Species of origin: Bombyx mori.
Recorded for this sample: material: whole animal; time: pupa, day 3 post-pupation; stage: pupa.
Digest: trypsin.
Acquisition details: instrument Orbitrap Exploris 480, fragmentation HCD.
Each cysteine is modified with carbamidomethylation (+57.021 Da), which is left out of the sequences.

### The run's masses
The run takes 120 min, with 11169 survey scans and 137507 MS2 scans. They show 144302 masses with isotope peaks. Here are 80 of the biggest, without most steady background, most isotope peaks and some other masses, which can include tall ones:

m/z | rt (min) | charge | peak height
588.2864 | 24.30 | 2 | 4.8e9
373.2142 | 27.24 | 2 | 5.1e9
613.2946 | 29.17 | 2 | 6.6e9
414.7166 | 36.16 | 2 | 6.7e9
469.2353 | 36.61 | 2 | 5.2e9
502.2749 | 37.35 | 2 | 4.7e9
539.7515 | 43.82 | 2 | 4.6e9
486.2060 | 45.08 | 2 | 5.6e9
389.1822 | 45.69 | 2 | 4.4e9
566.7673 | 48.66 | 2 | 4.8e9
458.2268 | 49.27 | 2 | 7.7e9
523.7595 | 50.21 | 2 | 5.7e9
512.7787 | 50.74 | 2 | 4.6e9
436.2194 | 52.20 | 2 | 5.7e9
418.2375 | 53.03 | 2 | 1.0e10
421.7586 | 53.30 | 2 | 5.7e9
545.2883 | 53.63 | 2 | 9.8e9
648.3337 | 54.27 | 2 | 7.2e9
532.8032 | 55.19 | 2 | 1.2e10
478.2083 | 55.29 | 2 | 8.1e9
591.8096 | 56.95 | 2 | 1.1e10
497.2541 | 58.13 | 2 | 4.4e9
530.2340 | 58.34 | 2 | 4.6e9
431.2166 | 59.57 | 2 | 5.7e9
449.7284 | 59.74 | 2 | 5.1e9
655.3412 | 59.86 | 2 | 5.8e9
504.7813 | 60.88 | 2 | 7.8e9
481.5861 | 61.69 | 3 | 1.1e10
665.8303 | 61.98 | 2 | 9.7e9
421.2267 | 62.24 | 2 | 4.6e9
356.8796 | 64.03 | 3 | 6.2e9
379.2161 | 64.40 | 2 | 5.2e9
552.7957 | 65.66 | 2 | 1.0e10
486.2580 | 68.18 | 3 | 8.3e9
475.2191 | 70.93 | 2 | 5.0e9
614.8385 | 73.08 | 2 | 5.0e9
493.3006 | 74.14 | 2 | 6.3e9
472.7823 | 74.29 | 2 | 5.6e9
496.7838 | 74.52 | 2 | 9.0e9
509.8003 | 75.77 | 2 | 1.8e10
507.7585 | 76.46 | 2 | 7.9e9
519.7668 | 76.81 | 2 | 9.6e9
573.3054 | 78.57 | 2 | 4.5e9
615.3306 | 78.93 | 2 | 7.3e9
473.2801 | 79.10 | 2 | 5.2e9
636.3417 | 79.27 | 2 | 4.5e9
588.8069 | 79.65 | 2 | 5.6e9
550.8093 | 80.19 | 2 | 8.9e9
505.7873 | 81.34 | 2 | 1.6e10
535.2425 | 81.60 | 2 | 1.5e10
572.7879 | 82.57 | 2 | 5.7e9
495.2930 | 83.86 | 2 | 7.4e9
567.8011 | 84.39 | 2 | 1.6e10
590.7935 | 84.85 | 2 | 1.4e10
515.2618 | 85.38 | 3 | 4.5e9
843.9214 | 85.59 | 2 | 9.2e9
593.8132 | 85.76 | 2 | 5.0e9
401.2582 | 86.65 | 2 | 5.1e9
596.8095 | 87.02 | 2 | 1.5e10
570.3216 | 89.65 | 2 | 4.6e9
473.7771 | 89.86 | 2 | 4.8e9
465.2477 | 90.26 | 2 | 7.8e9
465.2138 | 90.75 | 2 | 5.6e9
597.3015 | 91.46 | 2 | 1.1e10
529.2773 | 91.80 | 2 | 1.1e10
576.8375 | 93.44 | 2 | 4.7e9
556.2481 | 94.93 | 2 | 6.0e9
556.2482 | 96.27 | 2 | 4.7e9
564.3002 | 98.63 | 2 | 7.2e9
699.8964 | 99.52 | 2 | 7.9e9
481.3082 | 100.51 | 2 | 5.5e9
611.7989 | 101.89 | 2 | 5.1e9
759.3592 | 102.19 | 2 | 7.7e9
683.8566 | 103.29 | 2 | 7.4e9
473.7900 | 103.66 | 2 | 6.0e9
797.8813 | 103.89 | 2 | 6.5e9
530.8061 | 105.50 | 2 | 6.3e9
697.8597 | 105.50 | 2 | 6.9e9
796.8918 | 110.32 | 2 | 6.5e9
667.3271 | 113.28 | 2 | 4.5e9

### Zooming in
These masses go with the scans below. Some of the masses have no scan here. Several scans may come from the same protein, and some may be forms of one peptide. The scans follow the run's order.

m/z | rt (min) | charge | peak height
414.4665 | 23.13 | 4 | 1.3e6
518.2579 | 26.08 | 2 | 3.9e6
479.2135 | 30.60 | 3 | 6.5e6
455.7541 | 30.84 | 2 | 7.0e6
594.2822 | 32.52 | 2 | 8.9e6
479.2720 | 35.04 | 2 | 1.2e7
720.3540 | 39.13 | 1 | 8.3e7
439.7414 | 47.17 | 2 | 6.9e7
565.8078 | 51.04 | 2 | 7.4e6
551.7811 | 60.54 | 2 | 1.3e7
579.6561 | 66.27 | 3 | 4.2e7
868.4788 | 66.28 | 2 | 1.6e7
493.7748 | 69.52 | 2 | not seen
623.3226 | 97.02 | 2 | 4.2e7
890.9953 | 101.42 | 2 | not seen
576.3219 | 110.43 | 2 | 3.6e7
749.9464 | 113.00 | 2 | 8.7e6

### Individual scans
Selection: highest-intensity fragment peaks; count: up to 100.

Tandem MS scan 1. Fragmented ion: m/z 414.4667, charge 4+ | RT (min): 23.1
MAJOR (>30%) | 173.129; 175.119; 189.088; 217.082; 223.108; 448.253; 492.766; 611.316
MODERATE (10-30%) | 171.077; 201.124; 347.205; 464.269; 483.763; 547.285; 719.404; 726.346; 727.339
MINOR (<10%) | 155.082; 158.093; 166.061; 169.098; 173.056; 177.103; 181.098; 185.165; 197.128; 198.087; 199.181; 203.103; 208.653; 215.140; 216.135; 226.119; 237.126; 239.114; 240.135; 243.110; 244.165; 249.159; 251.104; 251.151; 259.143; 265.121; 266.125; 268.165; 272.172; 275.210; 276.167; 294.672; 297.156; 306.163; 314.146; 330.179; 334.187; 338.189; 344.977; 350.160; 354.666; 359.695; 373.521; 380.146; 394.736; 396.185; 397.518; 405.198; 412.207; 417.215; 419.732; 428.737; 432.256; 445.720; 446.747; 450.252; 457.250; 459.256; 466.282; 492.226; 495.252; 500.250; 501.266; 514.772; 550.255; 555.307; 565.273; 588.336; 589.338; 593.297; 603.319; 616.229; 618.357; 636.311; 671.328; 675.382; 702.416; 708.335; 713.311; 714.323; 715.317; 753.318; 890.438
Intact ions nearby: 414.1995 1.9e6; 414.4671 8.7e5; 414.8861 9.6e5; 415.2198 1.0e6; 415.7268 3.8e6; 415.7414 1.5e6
Possible identities:
  IHTEEQELKDKER | 0.90
Protein: Titin-like protein (Bmtitin1, Q8T102)
Ion assignments: y1-NH3 at 158.093 | y1 at 175.119 | b2 at 251.151 | b3-H2O at 334.187 | y5++ at 338.189 | y6++ at 394.736 | y3 at 432.256 | y7-H2O++ at 450.252 | y7++ at 459.256 | y8-NH3++ at 514.772 | y4 at 547.285 | y5 at 675.382

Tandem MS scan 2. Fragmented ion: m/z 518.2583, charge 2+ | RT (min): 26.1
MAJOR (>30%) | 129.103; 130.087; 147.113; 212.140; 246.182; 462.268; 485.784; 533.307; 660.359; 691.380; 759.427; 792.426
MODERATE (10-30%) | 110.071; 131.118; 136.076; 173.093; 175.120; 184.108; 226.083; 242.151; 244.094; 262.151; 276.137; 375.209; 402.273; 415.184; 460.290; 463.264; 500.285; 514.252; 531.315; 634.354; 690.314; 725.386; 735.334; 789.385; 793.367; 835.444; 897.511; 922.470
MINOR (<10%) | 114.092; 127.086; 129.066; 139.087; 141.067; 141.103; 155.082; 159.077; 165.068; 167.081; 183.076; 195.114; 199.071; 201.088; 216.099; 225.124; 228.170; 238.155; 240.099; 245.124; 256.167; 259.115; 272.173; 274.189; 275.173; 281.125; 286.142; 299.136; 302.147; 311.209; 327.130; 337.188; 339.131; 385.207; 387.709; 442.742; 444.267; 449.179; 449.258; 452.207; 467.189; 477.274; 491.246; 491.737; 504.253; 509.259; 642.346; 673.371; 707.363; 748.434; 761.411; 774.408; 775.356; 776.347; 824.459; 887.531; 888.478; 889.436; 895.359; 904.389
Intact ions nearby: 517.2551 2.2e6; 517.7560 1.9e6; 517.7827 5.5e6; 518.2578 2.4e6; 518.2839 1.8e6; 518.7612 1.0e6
Possible identities:
  ENTGTASISR | 0.99
Protein: Titin-like protein (Bmtitin1, Q8T102)
Ion assignments: y1 at 175.120 | a2 at 216.099 | b2-H2O at 226.083 | b2 at 244.094 | y2-NH3 at 245.124 | y2 at 262.151 | b3-H2O at 327.130 | y7-H2O++ at 337.188 | y8-H2O++ at 387.709 | y4 at 462.268 | y5 at 533.307 | y6 at 634.354 | y7-H2O at 673.371 | y7 at 691.380 | y8-H2O at 774.408 | y8 at 792.426 | y9-NH3 at 889.436
Probably co-isolated: M(ox)KVEEGVVK, 2+, precursor 517.78. Ions: y1 at 147.113 | y2 at 246.182 | b2 at 276.137 | b3 at 375.209 | y4 at 402.273 | b4 at 504.253 | y5 at 531.315 | y6 at 660.359 | b6 at 690.314 | y7 at 759.427 | b7 at 789.385

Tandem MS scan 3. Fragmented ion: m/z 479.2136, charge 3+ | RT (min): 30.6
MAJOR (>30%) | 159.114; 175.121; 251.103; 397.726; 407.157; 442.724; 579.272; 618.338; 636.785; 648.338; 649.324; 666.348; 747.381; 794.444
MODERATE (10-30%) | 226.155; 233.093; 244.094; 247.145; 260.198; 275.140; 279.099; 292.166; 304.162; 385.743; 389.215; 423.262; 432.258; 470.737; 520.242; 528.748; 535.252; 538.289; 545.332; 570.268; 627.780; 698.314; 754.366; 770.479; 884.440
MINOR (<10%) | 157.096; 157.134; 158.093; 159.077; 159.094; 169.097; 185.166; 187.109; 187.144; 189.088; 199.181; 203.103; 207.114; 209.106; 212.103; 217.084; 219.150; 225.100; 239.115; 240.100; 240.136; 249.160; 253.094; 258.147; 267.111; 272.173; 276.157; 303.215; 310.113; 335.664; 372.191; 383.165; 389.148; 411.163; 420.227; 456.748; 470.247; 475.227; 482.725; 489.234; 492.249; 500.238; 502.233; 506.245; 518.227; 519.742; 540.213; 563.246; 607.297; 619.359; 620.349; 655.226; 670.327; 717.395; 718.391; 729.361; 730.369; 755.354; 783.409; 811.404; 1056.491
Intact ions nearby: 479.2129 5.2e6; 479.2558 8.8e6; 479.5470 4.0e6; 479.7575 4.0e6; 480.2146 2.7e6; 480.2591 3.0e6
Possible identities:
  YDTGDHEWKER | 0.99
Protein: Ran-specific GTPase-activating protein (732903, Q1HQ76)
Ion assignments: y1-NH3 at 158.093 | immonium W at 159.094 | y1 at 175.121 | a2 at 251.103 | b2 at 279.099 | y2 at 304.162 | internal GDH at 310.113 | internal TGDH at 411.163 | y3 at 432.258 | y6++ at 442.724 | y7++ at 500.238 | y8-H2O++ at 519.742 | y8++ at 528.748 | y9-H2O++ at 570.268 | y9++ at 579.272 | y4 at 618.338 | y10-H2O++ at 627.780 | y10++ at 636.785 | y5 at 747.381 | y6 at 884.440 | y8 at 1056.491
Probably co-isolated: YKQDYIK, 2+, precursor 479.26. Ions: y2 at 260.198 | b2 at 292.166 | b3 at 420.227 | y3 at 423.262 | b4 at 535.252 | y4 at 538.289 | y5 at 666.348 | b5 at 698.314 | y6 at 794.444 | b6 at 811.404

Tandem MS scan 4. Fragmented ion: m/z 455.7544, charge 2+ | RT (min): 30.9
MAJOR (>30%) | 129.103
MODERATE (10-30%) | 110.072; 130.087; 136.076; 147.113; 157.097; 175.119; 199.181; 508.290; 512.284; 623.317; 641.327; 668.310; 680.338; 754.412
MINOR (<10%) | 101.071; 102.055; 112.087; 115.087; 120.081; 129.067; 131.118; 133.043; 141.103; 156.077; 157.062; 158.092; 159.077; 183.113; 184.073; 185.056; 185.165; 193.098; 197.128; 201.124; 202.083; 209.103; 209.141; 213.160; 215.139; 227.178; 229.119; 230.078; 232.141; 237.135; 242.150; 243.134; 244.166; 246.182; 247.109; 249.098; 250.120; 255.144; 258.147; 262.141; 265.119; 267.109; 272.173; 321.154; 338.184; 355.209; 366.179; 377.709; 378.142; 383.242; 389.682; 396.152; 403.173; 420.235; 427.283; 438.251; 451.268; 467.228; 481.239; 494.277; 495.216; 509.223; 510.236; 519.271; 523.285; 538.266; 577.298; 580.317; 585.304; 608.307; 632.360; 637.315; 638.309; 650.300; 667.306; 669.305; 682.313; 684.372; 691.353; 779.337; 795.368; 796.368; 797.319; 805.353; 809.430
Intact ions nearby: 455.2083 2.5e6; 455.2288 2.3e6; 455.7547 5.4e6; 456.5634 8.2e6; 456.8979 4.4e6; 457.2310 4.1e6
Possible identities:
  GVIEEHVK | 0.99
Protein: Titin-like protein (Bmtitin1, Q8T102)
Ion assignments: immonium E at 102.055 | immonium H at 110.072 | a2 at 129.103 | y1-NH3 at 130.087 | y1 at 147.113 | b2 at 157.097 | y2 at 246.182 | internal EHV at 366.179 | y6++ at 377.709 | internal EEH-H2O at 378.142 | y3 at 383.242 | internal EEH at 396.152 | y4-H2O at 494.277 | y4 at 512.284 | y5-H2O at 623.317 | y5 at 641.327 | y6 at 754.412

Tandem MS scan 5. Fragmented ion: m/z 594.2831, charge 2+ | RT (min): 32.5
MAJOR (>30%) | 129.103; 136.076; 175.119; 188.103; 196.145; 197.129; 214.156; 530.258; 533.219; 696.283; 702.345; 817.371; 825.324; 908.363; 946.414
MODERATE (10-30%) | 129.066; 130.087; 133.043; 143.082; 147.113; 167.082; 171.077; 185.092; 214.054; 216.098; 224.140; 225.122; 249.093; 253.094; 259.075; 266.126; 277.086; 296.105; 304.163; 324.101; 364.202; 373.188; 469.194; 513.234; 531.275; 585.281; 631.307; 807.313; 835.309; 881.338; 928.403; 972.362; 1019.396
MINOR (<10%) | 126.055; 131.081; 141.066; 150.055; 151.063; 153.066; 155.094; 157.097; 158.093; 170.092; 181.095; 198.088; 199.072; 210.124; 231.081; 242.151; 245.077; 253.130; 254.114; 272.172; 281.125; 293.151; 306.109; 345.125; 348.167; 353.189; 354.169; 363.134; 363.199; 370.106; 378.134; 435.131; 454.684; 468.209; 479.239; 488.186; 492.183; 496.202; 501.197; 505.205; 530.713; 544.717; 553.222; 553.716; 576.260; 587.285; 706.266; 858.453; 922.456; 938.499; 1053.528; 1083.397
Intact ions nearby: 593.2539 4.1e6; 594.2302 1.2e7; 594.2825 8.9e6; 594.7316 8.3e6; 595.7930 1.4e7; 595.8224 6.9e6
Possible identities:
  QIEDATPEER | 0.99
Protein: Titin-like protein (Bmtitin1, Q8T102)
Ion assignments: y1-NH3 at 158.093 | y1 at 175.119 | a2 at 214.156 | b2-H2O at 224.140 | b2-NH3 at 225.122 | b2 at 242.151 | y2 at 304.163 | b3-NH3 at 354.169 | b4-H2O at 468.209 | b4-NH3 at 469.194 | y4-NH3 at 513.234 | y4 at 530.258 | precursor-H2O++ at 585.281 | y5 at 631.307 | y6 at 702.345 | y7 at 817.371 | y8-H2O at 928.403 | y8 at 946.414

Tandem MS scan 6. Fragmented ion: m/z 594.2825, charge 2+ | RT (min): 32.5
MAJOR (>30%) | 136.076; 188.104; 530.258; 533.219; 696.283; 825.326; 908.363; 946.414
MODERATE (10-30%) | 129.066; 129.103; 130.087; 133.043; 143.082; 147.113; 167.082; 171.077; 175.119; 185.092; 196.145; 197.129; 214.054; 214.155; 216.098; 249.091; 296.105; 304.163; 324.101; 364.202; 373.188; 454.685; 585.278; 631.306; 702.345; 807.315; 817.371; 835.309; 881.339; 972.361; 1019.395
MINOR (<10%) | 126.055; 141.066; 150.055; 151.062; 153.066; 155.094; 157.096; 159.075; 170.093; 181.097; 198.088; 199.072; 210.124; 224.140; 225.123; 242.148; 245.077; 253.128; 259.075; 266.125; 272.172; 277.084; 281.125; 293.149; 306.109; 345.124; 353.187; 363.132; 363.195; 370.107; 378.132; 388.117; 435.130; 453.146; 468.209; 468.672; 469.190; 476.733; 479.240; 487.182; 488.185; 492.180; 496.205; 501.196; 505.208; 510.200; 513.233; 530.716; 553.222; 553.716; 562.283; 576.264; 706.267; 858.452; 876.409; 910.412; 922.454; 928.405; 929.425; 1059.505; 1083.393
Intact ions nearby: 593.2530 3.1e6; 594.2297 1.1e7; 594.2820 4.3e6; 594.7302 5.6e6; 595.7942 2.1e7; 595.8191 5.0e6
The same precursor as scan 5 and at about the same time. Shared peaks include scan 5's b2, y1, y2, y4, y5, y6, y7 and y8.
Possible identities:
  QIEDATPEER | 0.99
Protein: Titin-like protein (Bmtitin1, Q8T102)
Ion assignments: y1 at 175.119 | a2 at 214.155 | b2-H2O at 224.140 | b2-NH3 at 225.123 | b2 at 242.148 | y2 at 304.163 | b3-H2O at 353.187 | b4-H2O at 468.209 | b4-NH3 at 469.190 | y4-NH3 at 513.233 | y4 at 530.258 | precursor-H2O++ at 585.278 | y5 at 631.306 | y6 at 702.345 | y7 at 817.371 | y8-H2O at 928.405 | y8 at 946.414 | y9 at 1059.505

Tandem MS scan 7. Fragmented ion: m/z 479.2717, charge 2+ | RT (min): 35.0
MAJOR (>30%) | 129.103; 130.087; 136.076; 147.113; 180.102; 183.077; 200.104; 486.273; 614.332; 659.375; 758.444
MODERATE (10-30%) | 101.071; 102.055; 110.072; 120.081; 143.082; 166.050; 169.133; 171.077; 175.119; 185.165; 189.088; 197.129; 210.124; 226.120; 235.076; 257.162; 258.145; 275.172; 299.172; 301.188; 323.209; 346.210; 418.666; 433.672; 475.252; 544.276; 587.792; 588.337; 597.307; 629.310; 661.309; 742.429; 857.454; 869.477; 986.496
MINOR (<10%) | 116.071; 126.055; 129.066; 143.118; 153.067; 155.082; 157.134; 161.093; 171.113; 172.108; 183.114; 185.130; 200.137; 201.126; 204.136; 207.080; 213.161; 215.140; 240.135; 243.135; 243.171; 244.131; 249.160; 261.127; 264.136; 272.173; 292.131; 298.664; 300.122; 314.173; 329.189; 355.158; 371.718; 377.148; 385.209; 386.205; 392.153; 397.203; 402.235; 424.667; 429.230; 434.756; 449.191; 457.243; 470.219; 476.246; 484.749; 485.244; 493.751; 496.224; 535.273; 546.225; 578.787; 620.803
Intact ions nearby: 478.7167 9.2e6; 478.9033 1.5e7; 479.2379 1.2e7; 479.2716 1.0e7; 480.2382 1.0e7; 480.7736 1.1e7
Possible identities:
  AQVAIEAQK | 0.99
Protein: Titin-like protein (Bmtitin1, Q8T102)
Ion assignments: immonium Q at 101.071 | immonium E at 102.055 | y1-H2O at 129.103 | y1-NH3 at 130.087 | y1 at 147.113 | a2 at 172.108 | b2-NH3 at 183.077 | b2 at 200.104 | y2-H2O at 257.162 | y2-NH3 at 258.145 | y2 at 275.172 | b3 at 299.172 | internal AIE at 314.173 | y3 at 346.210 | internal AIEA at 385.209 | y4-H2O at 457.243 | y4 at 475.252 | y5 at 588.337 | y6 at 659.375 | y7 at 758.444 | y8-NH3 at 869.477

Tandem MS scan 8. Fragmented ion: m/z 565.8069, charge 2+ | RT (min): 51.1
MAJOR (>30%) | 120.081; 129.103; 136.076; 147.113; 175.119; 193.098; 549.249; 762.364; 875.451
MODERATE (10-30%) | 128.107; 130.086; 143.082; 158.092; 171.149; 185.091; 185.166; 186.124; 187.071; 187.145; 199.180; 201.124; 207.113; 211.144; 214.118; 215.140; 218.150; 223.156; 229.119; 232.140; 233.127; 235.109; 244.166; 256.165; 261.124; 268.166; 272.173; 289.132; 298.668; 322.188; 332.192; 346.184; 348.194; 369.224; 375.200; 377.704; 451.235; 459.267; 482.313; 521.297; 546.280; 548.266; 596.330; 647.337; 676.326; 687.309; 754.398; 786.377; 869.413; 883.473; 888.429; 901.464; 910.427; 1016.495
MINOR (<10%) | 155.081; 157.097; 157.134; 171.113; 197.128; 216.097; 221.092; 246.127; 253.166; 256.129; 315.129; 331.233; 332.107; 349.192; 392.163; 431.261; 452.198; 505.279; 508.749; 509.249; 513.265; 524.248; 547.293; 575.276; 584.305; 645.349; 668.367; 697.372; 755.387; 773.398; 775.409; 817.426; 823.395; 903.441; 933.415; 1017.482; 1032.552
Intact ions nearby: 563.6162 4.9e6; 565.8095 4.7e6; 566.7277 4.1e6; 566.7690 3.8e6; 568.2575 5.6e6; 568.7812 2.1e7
Possible identities:
  AAILDSEVNAK | 0.99
Protein: Titin-like protein (Bmtitin1, Q8T102)
Ion assignments: y1-H2O at 129.103 | y1-NH3 at 130.086 | b2 at 143.082 | y1 at 147.113 | y2-NH3 at 201.124 | y2 at 218.150 | b3 at 256.165 | y3 at 332.192 | y4 at 431.261 | y6 at 647.337 | y7 at 762.364 | y8 at 875.451
Probably co-isolated: VVM(ox)VYYEGR, 2+, precursor 566.28. Ions: y1 at 175.119 | y2 at 232.140 | y4 at 524.248 | y5 at 687.309 | y6 at 786.377 | y7 at 933.415

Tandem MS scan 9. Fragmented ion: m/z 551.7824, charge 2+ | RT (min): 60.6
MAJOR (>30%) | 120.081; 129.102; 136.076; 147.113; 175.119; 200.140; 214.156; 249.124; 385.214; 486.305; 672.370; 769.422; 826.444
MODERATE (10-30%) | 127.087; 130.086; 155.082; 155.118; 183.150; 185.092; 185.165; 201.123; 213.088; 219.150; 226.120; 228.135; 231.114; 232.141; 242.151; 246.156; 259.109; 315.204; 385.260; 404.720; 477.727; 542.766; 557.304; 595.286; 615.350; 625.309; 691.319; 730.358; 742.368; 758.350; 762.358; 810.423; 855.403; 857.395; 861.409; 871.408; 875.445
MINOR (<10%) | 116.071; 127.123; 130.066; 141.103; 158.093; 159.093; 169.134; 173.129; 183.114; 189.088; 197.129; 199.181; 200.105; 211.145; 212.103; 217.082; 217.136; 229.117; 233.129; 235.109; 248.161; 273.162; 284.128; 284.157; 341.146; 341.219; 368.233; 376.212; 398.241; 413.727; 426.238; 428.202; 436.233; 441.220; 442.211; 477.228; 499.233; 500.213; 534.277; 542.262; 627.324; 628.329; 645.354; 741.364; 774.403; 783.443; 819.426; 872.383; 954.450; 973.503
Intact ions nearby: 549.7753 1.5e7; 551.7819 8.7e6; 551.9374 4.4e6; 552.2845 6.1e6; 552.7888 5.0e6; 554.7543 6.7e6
Possible identities:
  EFGPGETPLR | 0.99
Protein: Titin-like protein (Bmtitin1, Q8T102)
Ion assignments: immonium F at 120.081 | y1-NH3 at 158.093 | y1 at 175.119 | internal GPG at 212.103 | a2 at 249.124 | b2-H2O at 259.109 | internal GPGE at 341.146 | y3-NH3 at 368.233 | y7-H2O++ at 376.212 | y7++ at 385.214 | y3 at 385.260 | y8-H2O++ at 404.720 | y8++ at 413.727 | y4 at 486.305 | y5 at 615.350 | y6 at 672.370 | y7 at 769.422 | y8 at 826.444

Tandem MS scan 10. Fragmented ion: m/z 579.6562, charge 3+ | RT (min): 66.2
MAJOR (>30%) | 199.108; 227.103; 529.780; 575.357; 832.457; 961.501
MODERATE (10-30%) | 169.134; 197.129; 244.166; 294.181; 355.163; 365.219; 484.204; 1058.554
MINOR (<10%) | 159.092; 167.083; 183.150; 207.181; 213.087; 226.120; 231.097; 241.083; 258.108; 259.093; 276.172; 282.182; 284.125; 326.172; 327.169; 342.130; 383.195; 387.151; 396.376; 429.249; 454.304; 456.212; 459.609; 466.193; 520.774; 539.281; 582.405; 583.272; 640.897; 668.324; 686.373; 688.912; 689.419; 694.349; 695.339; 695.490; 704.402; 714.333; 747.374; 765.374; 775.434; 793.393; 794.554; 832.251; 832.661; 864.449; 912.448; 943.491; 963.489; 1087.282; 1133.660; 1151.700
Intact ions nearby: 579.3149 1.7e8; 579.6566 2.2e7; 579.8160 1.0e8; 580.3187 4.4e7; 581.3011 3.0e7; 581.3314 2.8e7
Possible identities:
  EETPQEEVVLKPIPK selected as M+1 | 0.90
Protein: Titin-like protein (Bmtitin1, Q8T102)
Ion assignments: a2 at 231.097 | b2-H2O at 241.083 | y2 at 244.166 | b2 at 259.093 | b3-H2O at 342.130 | y4 at 454.304 | y12+++ at 459.609 | y5 at 582.405 | y12++ at 688.912 | y12++ M+1 at 689.419 | y6 at 695.490 | y7 at 794.554 | y10 at 1151.700

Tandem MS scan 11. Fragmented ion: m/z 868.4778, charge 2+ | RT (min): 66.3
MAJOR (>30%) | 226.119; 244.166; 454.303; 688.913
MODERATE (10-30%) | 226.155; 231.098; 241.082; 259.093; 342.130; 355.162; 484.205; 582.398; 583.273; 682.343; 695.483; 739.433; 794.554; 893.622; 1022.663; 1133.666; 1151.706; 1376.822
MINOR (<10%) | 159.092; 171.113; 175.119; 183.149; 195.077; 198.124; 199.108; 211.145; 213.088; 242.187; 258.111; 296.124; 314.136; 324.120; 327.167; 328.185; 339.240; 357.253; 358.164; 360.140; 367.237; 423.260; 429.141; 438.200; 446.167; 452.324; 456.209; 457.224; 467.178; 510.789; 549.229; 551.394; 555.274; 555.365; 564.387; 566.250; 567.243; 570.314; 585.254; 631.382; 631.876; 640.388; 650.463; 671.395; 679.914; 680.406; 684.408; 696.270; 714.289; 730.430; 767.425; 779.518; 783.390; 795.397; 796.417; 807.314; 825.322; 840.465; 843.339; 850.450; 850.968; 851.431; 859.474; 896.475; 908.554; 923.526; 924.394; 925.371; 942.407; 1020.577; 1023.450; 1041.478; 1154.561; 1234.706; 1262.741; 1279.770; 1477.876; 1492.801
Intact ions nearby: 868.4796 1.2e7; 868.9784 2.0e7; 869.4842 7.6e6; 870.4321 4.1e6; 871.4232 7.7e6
Possible identities:
  EETPQEEVVLKPIPK | 0.99
Protein: Titin-like protein (Bmtitin1, Q8T102)
Ion assignments: internal TP-CO at 171.113 | internal PI-CO at 183.149 | internal PQ-CO at 198.124 | internal TP at 199.108 | internal PI at 211.145 | internal PQ at 226.119 | y2-H2O at 226.155 | a2 at 231.098 | b2-H2O at 241.082 | internal LK at 242.187 | y2 at 244.166 | internal QE at 258.111 | b2 at 259.093 | internal TPQ at 327.167 | internal EVV at 328.185 | y3-H2O at 339.240 | b3-H2O at 342.130 | internal PQE at 355.162 | y3 at 357.253 | internal EEV at 358.164 | b3 at 360.140 | internal LKPI at 452.324 | y4 at 454.303 | internal ETPQ at 456.209 | internal PQEE at 484.205 | b5-H2O at 567.243 | y5 at 582.398 | internal PQEEV at 583.273 | b5 at 585.254 | y11-H2O++ at 631.382 | y11-NH3++ at 631.876 | y11++ at 640.388 | y12-H2O++ at 679.914 | y12-NH3++ at 680.406 | internal PQEEVV at 682.343 | y12++ at 688.913 | y6 at 695.483 | b6 at 714.289 | y13-H2O++ at 730.430 | y13++ at 739.433 | y7 at 794.554 | b7-H2O at 825.322 | b7 at 843.339 | precursor-H2O++ at 859.474 | y8 at 893.622 | b8-H2O at 924.394 | b8 at 942.407 | y9 at 1022.663 | b9 at 1041.478 | y10 at 1151.706 | b10 at 1154.561 | y11-NH3 at 1262.741 | y11 at 1279.770 | y12 at 1376.822 | y13 at 1477.876 | b13 at 1492.801

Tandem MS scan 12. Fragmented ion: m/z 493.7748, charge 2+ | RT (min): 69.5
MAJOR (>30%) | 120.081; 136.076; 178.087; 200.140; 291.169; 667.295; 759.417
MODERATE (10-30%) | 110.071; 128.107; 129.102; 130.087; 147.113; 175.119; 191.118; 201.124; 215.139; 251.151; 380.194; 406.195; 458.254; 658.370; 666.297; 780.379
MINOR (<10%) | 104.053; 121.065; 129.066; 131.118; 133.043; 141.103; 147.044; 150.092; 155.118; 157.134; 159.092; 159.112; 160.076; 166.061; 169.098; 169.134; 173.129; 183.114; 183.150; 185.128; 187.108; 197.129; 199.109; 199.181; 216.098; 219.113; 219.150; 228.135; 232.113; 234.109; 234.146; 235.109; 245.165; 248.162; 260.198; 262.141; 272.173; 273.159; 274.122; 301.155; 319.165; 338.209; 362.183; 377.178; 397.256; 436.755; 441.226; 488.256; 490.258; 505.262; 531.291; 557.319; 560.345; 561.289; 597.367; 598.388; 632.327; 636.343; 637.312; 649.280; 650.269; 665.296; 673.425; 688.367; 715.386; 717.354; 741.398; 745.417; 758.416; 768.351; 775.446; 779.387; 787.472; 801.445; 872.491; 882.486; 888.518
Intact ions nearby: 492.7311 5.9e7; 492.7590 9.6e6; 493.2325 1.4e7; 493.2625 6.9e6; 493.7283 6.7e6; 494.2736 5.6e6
Possible identities:
  NITTVPWR | 0.90
Protein: Titin-like protein (Bmtitin1, Q8T102)
Ion assignments: immonium W at 159.092 | y1 at 175.119 | a2 at 200.140 | b2 at 228.135 | y7++ at 436.755 | y3-NH3 at 441.226 | y3 at 458.254 | y4 at 557.319 | y5 at 658.370 | y6 at 759.417

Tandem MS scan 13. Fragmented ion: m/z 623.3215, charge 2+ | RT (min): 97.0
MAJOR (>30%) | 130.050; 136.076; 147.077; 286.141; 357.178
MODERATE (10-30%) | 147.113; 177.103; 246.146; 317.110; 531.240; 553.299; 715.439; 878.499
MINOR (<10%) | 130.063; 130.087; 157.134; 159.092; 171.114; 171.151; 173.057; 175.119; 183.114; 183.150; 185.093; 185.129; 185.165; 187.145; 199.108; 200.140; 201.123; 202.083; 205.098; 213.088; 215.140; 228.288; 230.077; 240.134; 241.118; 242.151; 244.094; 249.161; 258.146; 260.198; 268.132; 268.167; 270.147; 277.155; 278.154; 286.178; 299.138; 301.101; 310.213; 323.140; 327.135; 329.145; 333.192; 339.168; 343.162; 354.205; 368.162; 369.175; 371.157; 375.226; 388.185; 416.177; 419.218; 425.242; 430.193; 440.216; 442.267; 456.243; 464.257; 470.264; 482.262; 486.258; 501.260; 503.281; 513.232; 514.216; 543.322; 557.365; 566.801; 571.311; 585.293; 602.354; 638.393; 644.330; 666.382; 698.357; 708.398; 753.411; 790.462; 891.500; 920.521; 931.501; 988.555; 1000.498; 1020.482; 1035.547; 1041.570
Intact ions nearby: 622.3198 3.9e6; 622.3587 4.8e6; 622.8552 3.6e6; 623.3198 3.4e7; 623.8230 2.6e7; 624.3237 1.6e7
Possible identities:
  ENASEIINDIK | 0.65
  something unlisted | 0.35
Protein: IFT81 calponin homology domain-containing protein (A0A8R2GCM4), if the peptide is right
Ion assignments: y1-NH3 at 130.087 | y1 at 147.113 | b2 at 244.094 | y2 at 260.198 | y3 at 375.226 | y5 at 602.354 | y6 at 715.439 | y8 at 931.501
Probably co-isolated: GFYYLVQDLK, 2+, precursor 623.33. Ions: b2 at 205.098 | b3 at 368.162 | y4 at 503.281 | y7 at 878.499 | y8 at 1041.570

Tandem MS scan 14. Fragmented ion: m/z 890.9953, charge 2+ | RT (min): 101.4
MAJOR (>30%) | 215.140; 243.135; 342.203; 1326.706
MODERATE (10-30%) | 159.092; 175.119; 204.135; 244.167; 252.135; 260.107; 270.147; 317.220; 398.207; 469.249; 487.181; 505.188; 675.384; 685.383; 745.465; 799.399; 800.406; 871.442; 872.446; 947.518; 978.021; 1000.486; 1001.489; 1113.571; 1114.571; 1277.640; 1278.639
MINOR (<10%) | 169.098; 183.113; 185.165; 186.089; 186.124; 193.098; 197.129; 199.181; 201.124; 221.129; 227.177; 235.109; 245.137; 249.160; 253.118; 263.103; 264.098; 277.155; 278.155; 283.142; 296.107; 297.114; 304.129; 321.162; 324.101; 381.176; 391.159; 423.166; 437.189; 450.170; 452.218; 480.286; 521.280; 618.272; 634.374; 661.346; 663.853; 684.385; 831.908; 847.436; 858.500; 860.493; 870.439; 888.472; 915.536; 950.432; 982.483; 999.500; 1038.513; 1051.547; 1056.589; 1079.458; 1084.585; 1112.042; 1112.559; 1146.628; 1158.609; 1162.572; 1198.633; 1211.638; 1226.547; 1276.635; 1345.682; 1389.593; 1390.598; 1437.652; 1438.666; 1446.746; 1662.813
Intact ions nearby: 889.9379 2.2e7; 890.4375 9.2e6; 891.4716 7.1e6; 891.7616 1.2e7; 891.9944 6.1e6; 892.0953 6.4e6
Possible identities:
  IEVIPANEASNILLER | 0.75
  something unlisted | 0.25
Protein: Titin-like protein (Bmtitin1, Q8T102), if the peptide is right
Ion assignments: y1 at 175.119 | a2 at 215.140 | b2 at 243.135 | internal PAN at 283.142 | b3 at 342.203 | y12++ at 663.853 | y8 at 915.536 | y10 at 1158.609 | y11-H2O at 1211.638 | y12 at 1326.706

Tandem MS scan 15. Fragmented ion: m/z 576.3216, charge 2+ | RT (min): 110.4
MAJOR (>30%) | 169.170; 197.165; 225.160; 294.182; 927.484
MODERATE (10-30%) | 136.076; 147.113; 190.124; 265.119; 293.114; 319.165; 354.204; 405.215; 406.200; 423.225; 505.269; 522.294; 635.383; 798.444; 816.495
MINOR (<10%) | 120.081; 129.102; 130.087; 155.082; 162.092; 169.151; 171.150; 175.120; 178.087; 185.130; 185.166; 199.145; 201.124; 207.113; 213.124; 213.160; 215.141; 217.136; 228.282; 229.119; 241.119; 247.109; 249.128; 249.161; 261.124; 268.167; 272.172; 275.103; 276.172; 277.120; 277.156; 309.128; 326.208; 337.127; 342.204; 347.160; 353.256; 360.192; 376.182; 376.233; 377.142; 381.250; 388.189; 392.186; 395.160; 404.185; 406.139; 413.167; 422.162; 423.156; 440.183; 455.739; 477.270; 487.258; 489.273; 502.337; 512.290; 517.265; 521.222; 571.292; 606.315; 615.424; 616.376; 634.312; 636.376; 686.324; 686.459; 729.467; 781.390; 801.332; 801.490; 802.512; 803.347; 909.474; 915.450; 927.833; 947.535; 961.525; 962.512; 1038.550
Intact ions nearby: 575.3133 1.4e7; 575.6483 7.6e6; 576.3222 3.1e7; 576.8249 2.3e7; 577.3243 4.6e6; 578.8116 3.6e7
Possible identities: no reliable match

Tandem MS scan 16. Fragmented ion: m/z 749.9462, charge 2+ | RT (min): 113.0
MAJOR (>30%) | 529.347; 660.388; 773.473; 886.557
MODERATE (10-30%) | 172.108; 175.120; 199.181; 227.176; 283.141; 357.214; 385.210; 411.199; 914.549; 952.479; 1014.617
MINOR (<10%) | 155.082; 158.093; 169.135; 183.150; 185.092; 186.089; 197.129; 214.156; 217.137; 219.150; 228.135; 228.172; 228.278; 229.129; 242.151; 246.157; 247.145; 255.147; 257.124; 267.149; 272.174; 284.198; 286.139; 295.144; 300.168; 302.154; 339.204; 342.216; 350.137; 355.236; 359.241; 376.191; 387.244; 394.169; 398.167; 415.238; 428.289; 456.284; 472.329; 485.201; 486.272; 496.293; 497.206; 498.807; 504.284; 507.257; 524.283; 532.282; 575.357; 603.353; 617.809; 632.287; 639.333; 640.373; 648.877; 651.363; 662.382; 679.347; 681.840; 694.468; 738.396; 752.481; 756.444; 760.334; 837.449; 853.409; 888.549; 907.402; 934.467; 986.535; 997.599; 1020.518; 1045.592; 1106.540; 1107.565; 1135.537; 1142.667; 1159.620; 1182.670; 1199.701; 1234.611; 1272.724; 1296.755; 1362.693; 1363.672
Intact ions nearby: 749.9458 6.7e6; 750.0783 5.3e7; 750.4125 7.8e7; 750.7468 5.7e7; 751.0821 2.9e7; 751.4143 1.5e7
Possible identities:
  LLLNMYGPILVPR | 0.90
Protein: Phosphatidylinositol-specific phospholipase C X domain-containing protein (101740056, A0A8R2DLA7)
Ion assignments: y1-NH3 at 158.093 | y1 at 175.120 | a2 at 199.181 | b2 at 227.176 | y2-NH3 at 255.147 | y2 at 272.174 | y6 at 694.468 | y8 at 914.549 | y9 at 1045.592 | y10 at 1159.620 | y11 at 1272.724
Probably co-isolated: VKEVFFSDPGQQLIMGIIAR, 3+, precursor 750.08. Ions: b2 at 228.172 | y2 at 246.157 | b3 at 357.214 | y3 at 359.241 | b4 at 456.284 | y4 at 472.329 | y5 at 529.347 | b5 at 603.353 | y6 at 660.388 | y7 at 773.473 | y8 at 886.557 | b8 at 952.479 | y9 at 1014.617 | y11 at 1199.701 | b11 at 1234.611 | y12 at 1296.755

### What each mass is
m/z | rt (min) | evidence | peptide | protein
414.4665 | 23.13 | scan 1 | IHTEEQELKDKER | Bmtitin1
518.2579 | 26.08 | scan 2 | ENTGTASISR | Bmtitin1
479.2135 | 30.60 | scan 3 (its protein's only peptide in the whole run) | YDTGDHEWKER | Ran-specific GTPase-activating protein (Q1HQ76) (rests on one peptide)
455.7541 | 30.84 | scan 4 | GVIEEHVK | Bmtitin1
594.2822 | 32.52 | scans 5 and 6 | QIEDATPEER | Bmtitin1
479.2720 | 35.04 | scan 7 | AQVAIEAQK | Bmtitin1
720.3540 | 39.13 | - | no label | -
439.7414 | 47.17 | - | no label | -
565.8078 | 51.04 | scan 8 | AAILDSEVNAK | Bmtitin1
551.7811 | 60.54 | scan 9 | EFGPGETPLR | Bmtitin1
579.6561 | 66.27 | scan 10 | EETPQEEVVLKPIPK selected as M+1 | Bmtitin1
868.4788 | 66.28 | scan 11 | EETPQEEVVLKPIPK | Bmtitin1
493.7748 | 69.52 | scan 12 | NITTVPWR | Bmtitin1
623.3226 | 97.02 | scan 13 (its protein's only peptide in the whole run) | ENASEIINDIK (uncertain) | IFT81 calponin homology domain-containing protein (A0A8R2GCM4), if the peptide is right (rests on one peptide)
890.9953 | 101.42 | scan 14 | IEVIPANEASNILLER (uncertain) | Bmtitin1, if the peptide is right
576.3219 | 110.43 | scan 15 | no label | -
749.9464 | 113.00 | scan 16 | LLLNMYGPILVPR | Phosphatidylinositol-specific phospholipase C X domain-containing protein (A0A8R2DLA7)

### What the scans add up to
- Scans 1, 2, 4, 5, 6, 7, 8, 9, 10, 11 and 12: 9 peptides of Titin-like protein (Bmtitin1, Q8T102). These scans cover residues 14-21, 76-83, 476-490, 512-521, 810-822, 1451-1460, 2154-2163, 2741-2751 and 2913-2921 of its 3239 residues. Scan 14 may belong here too.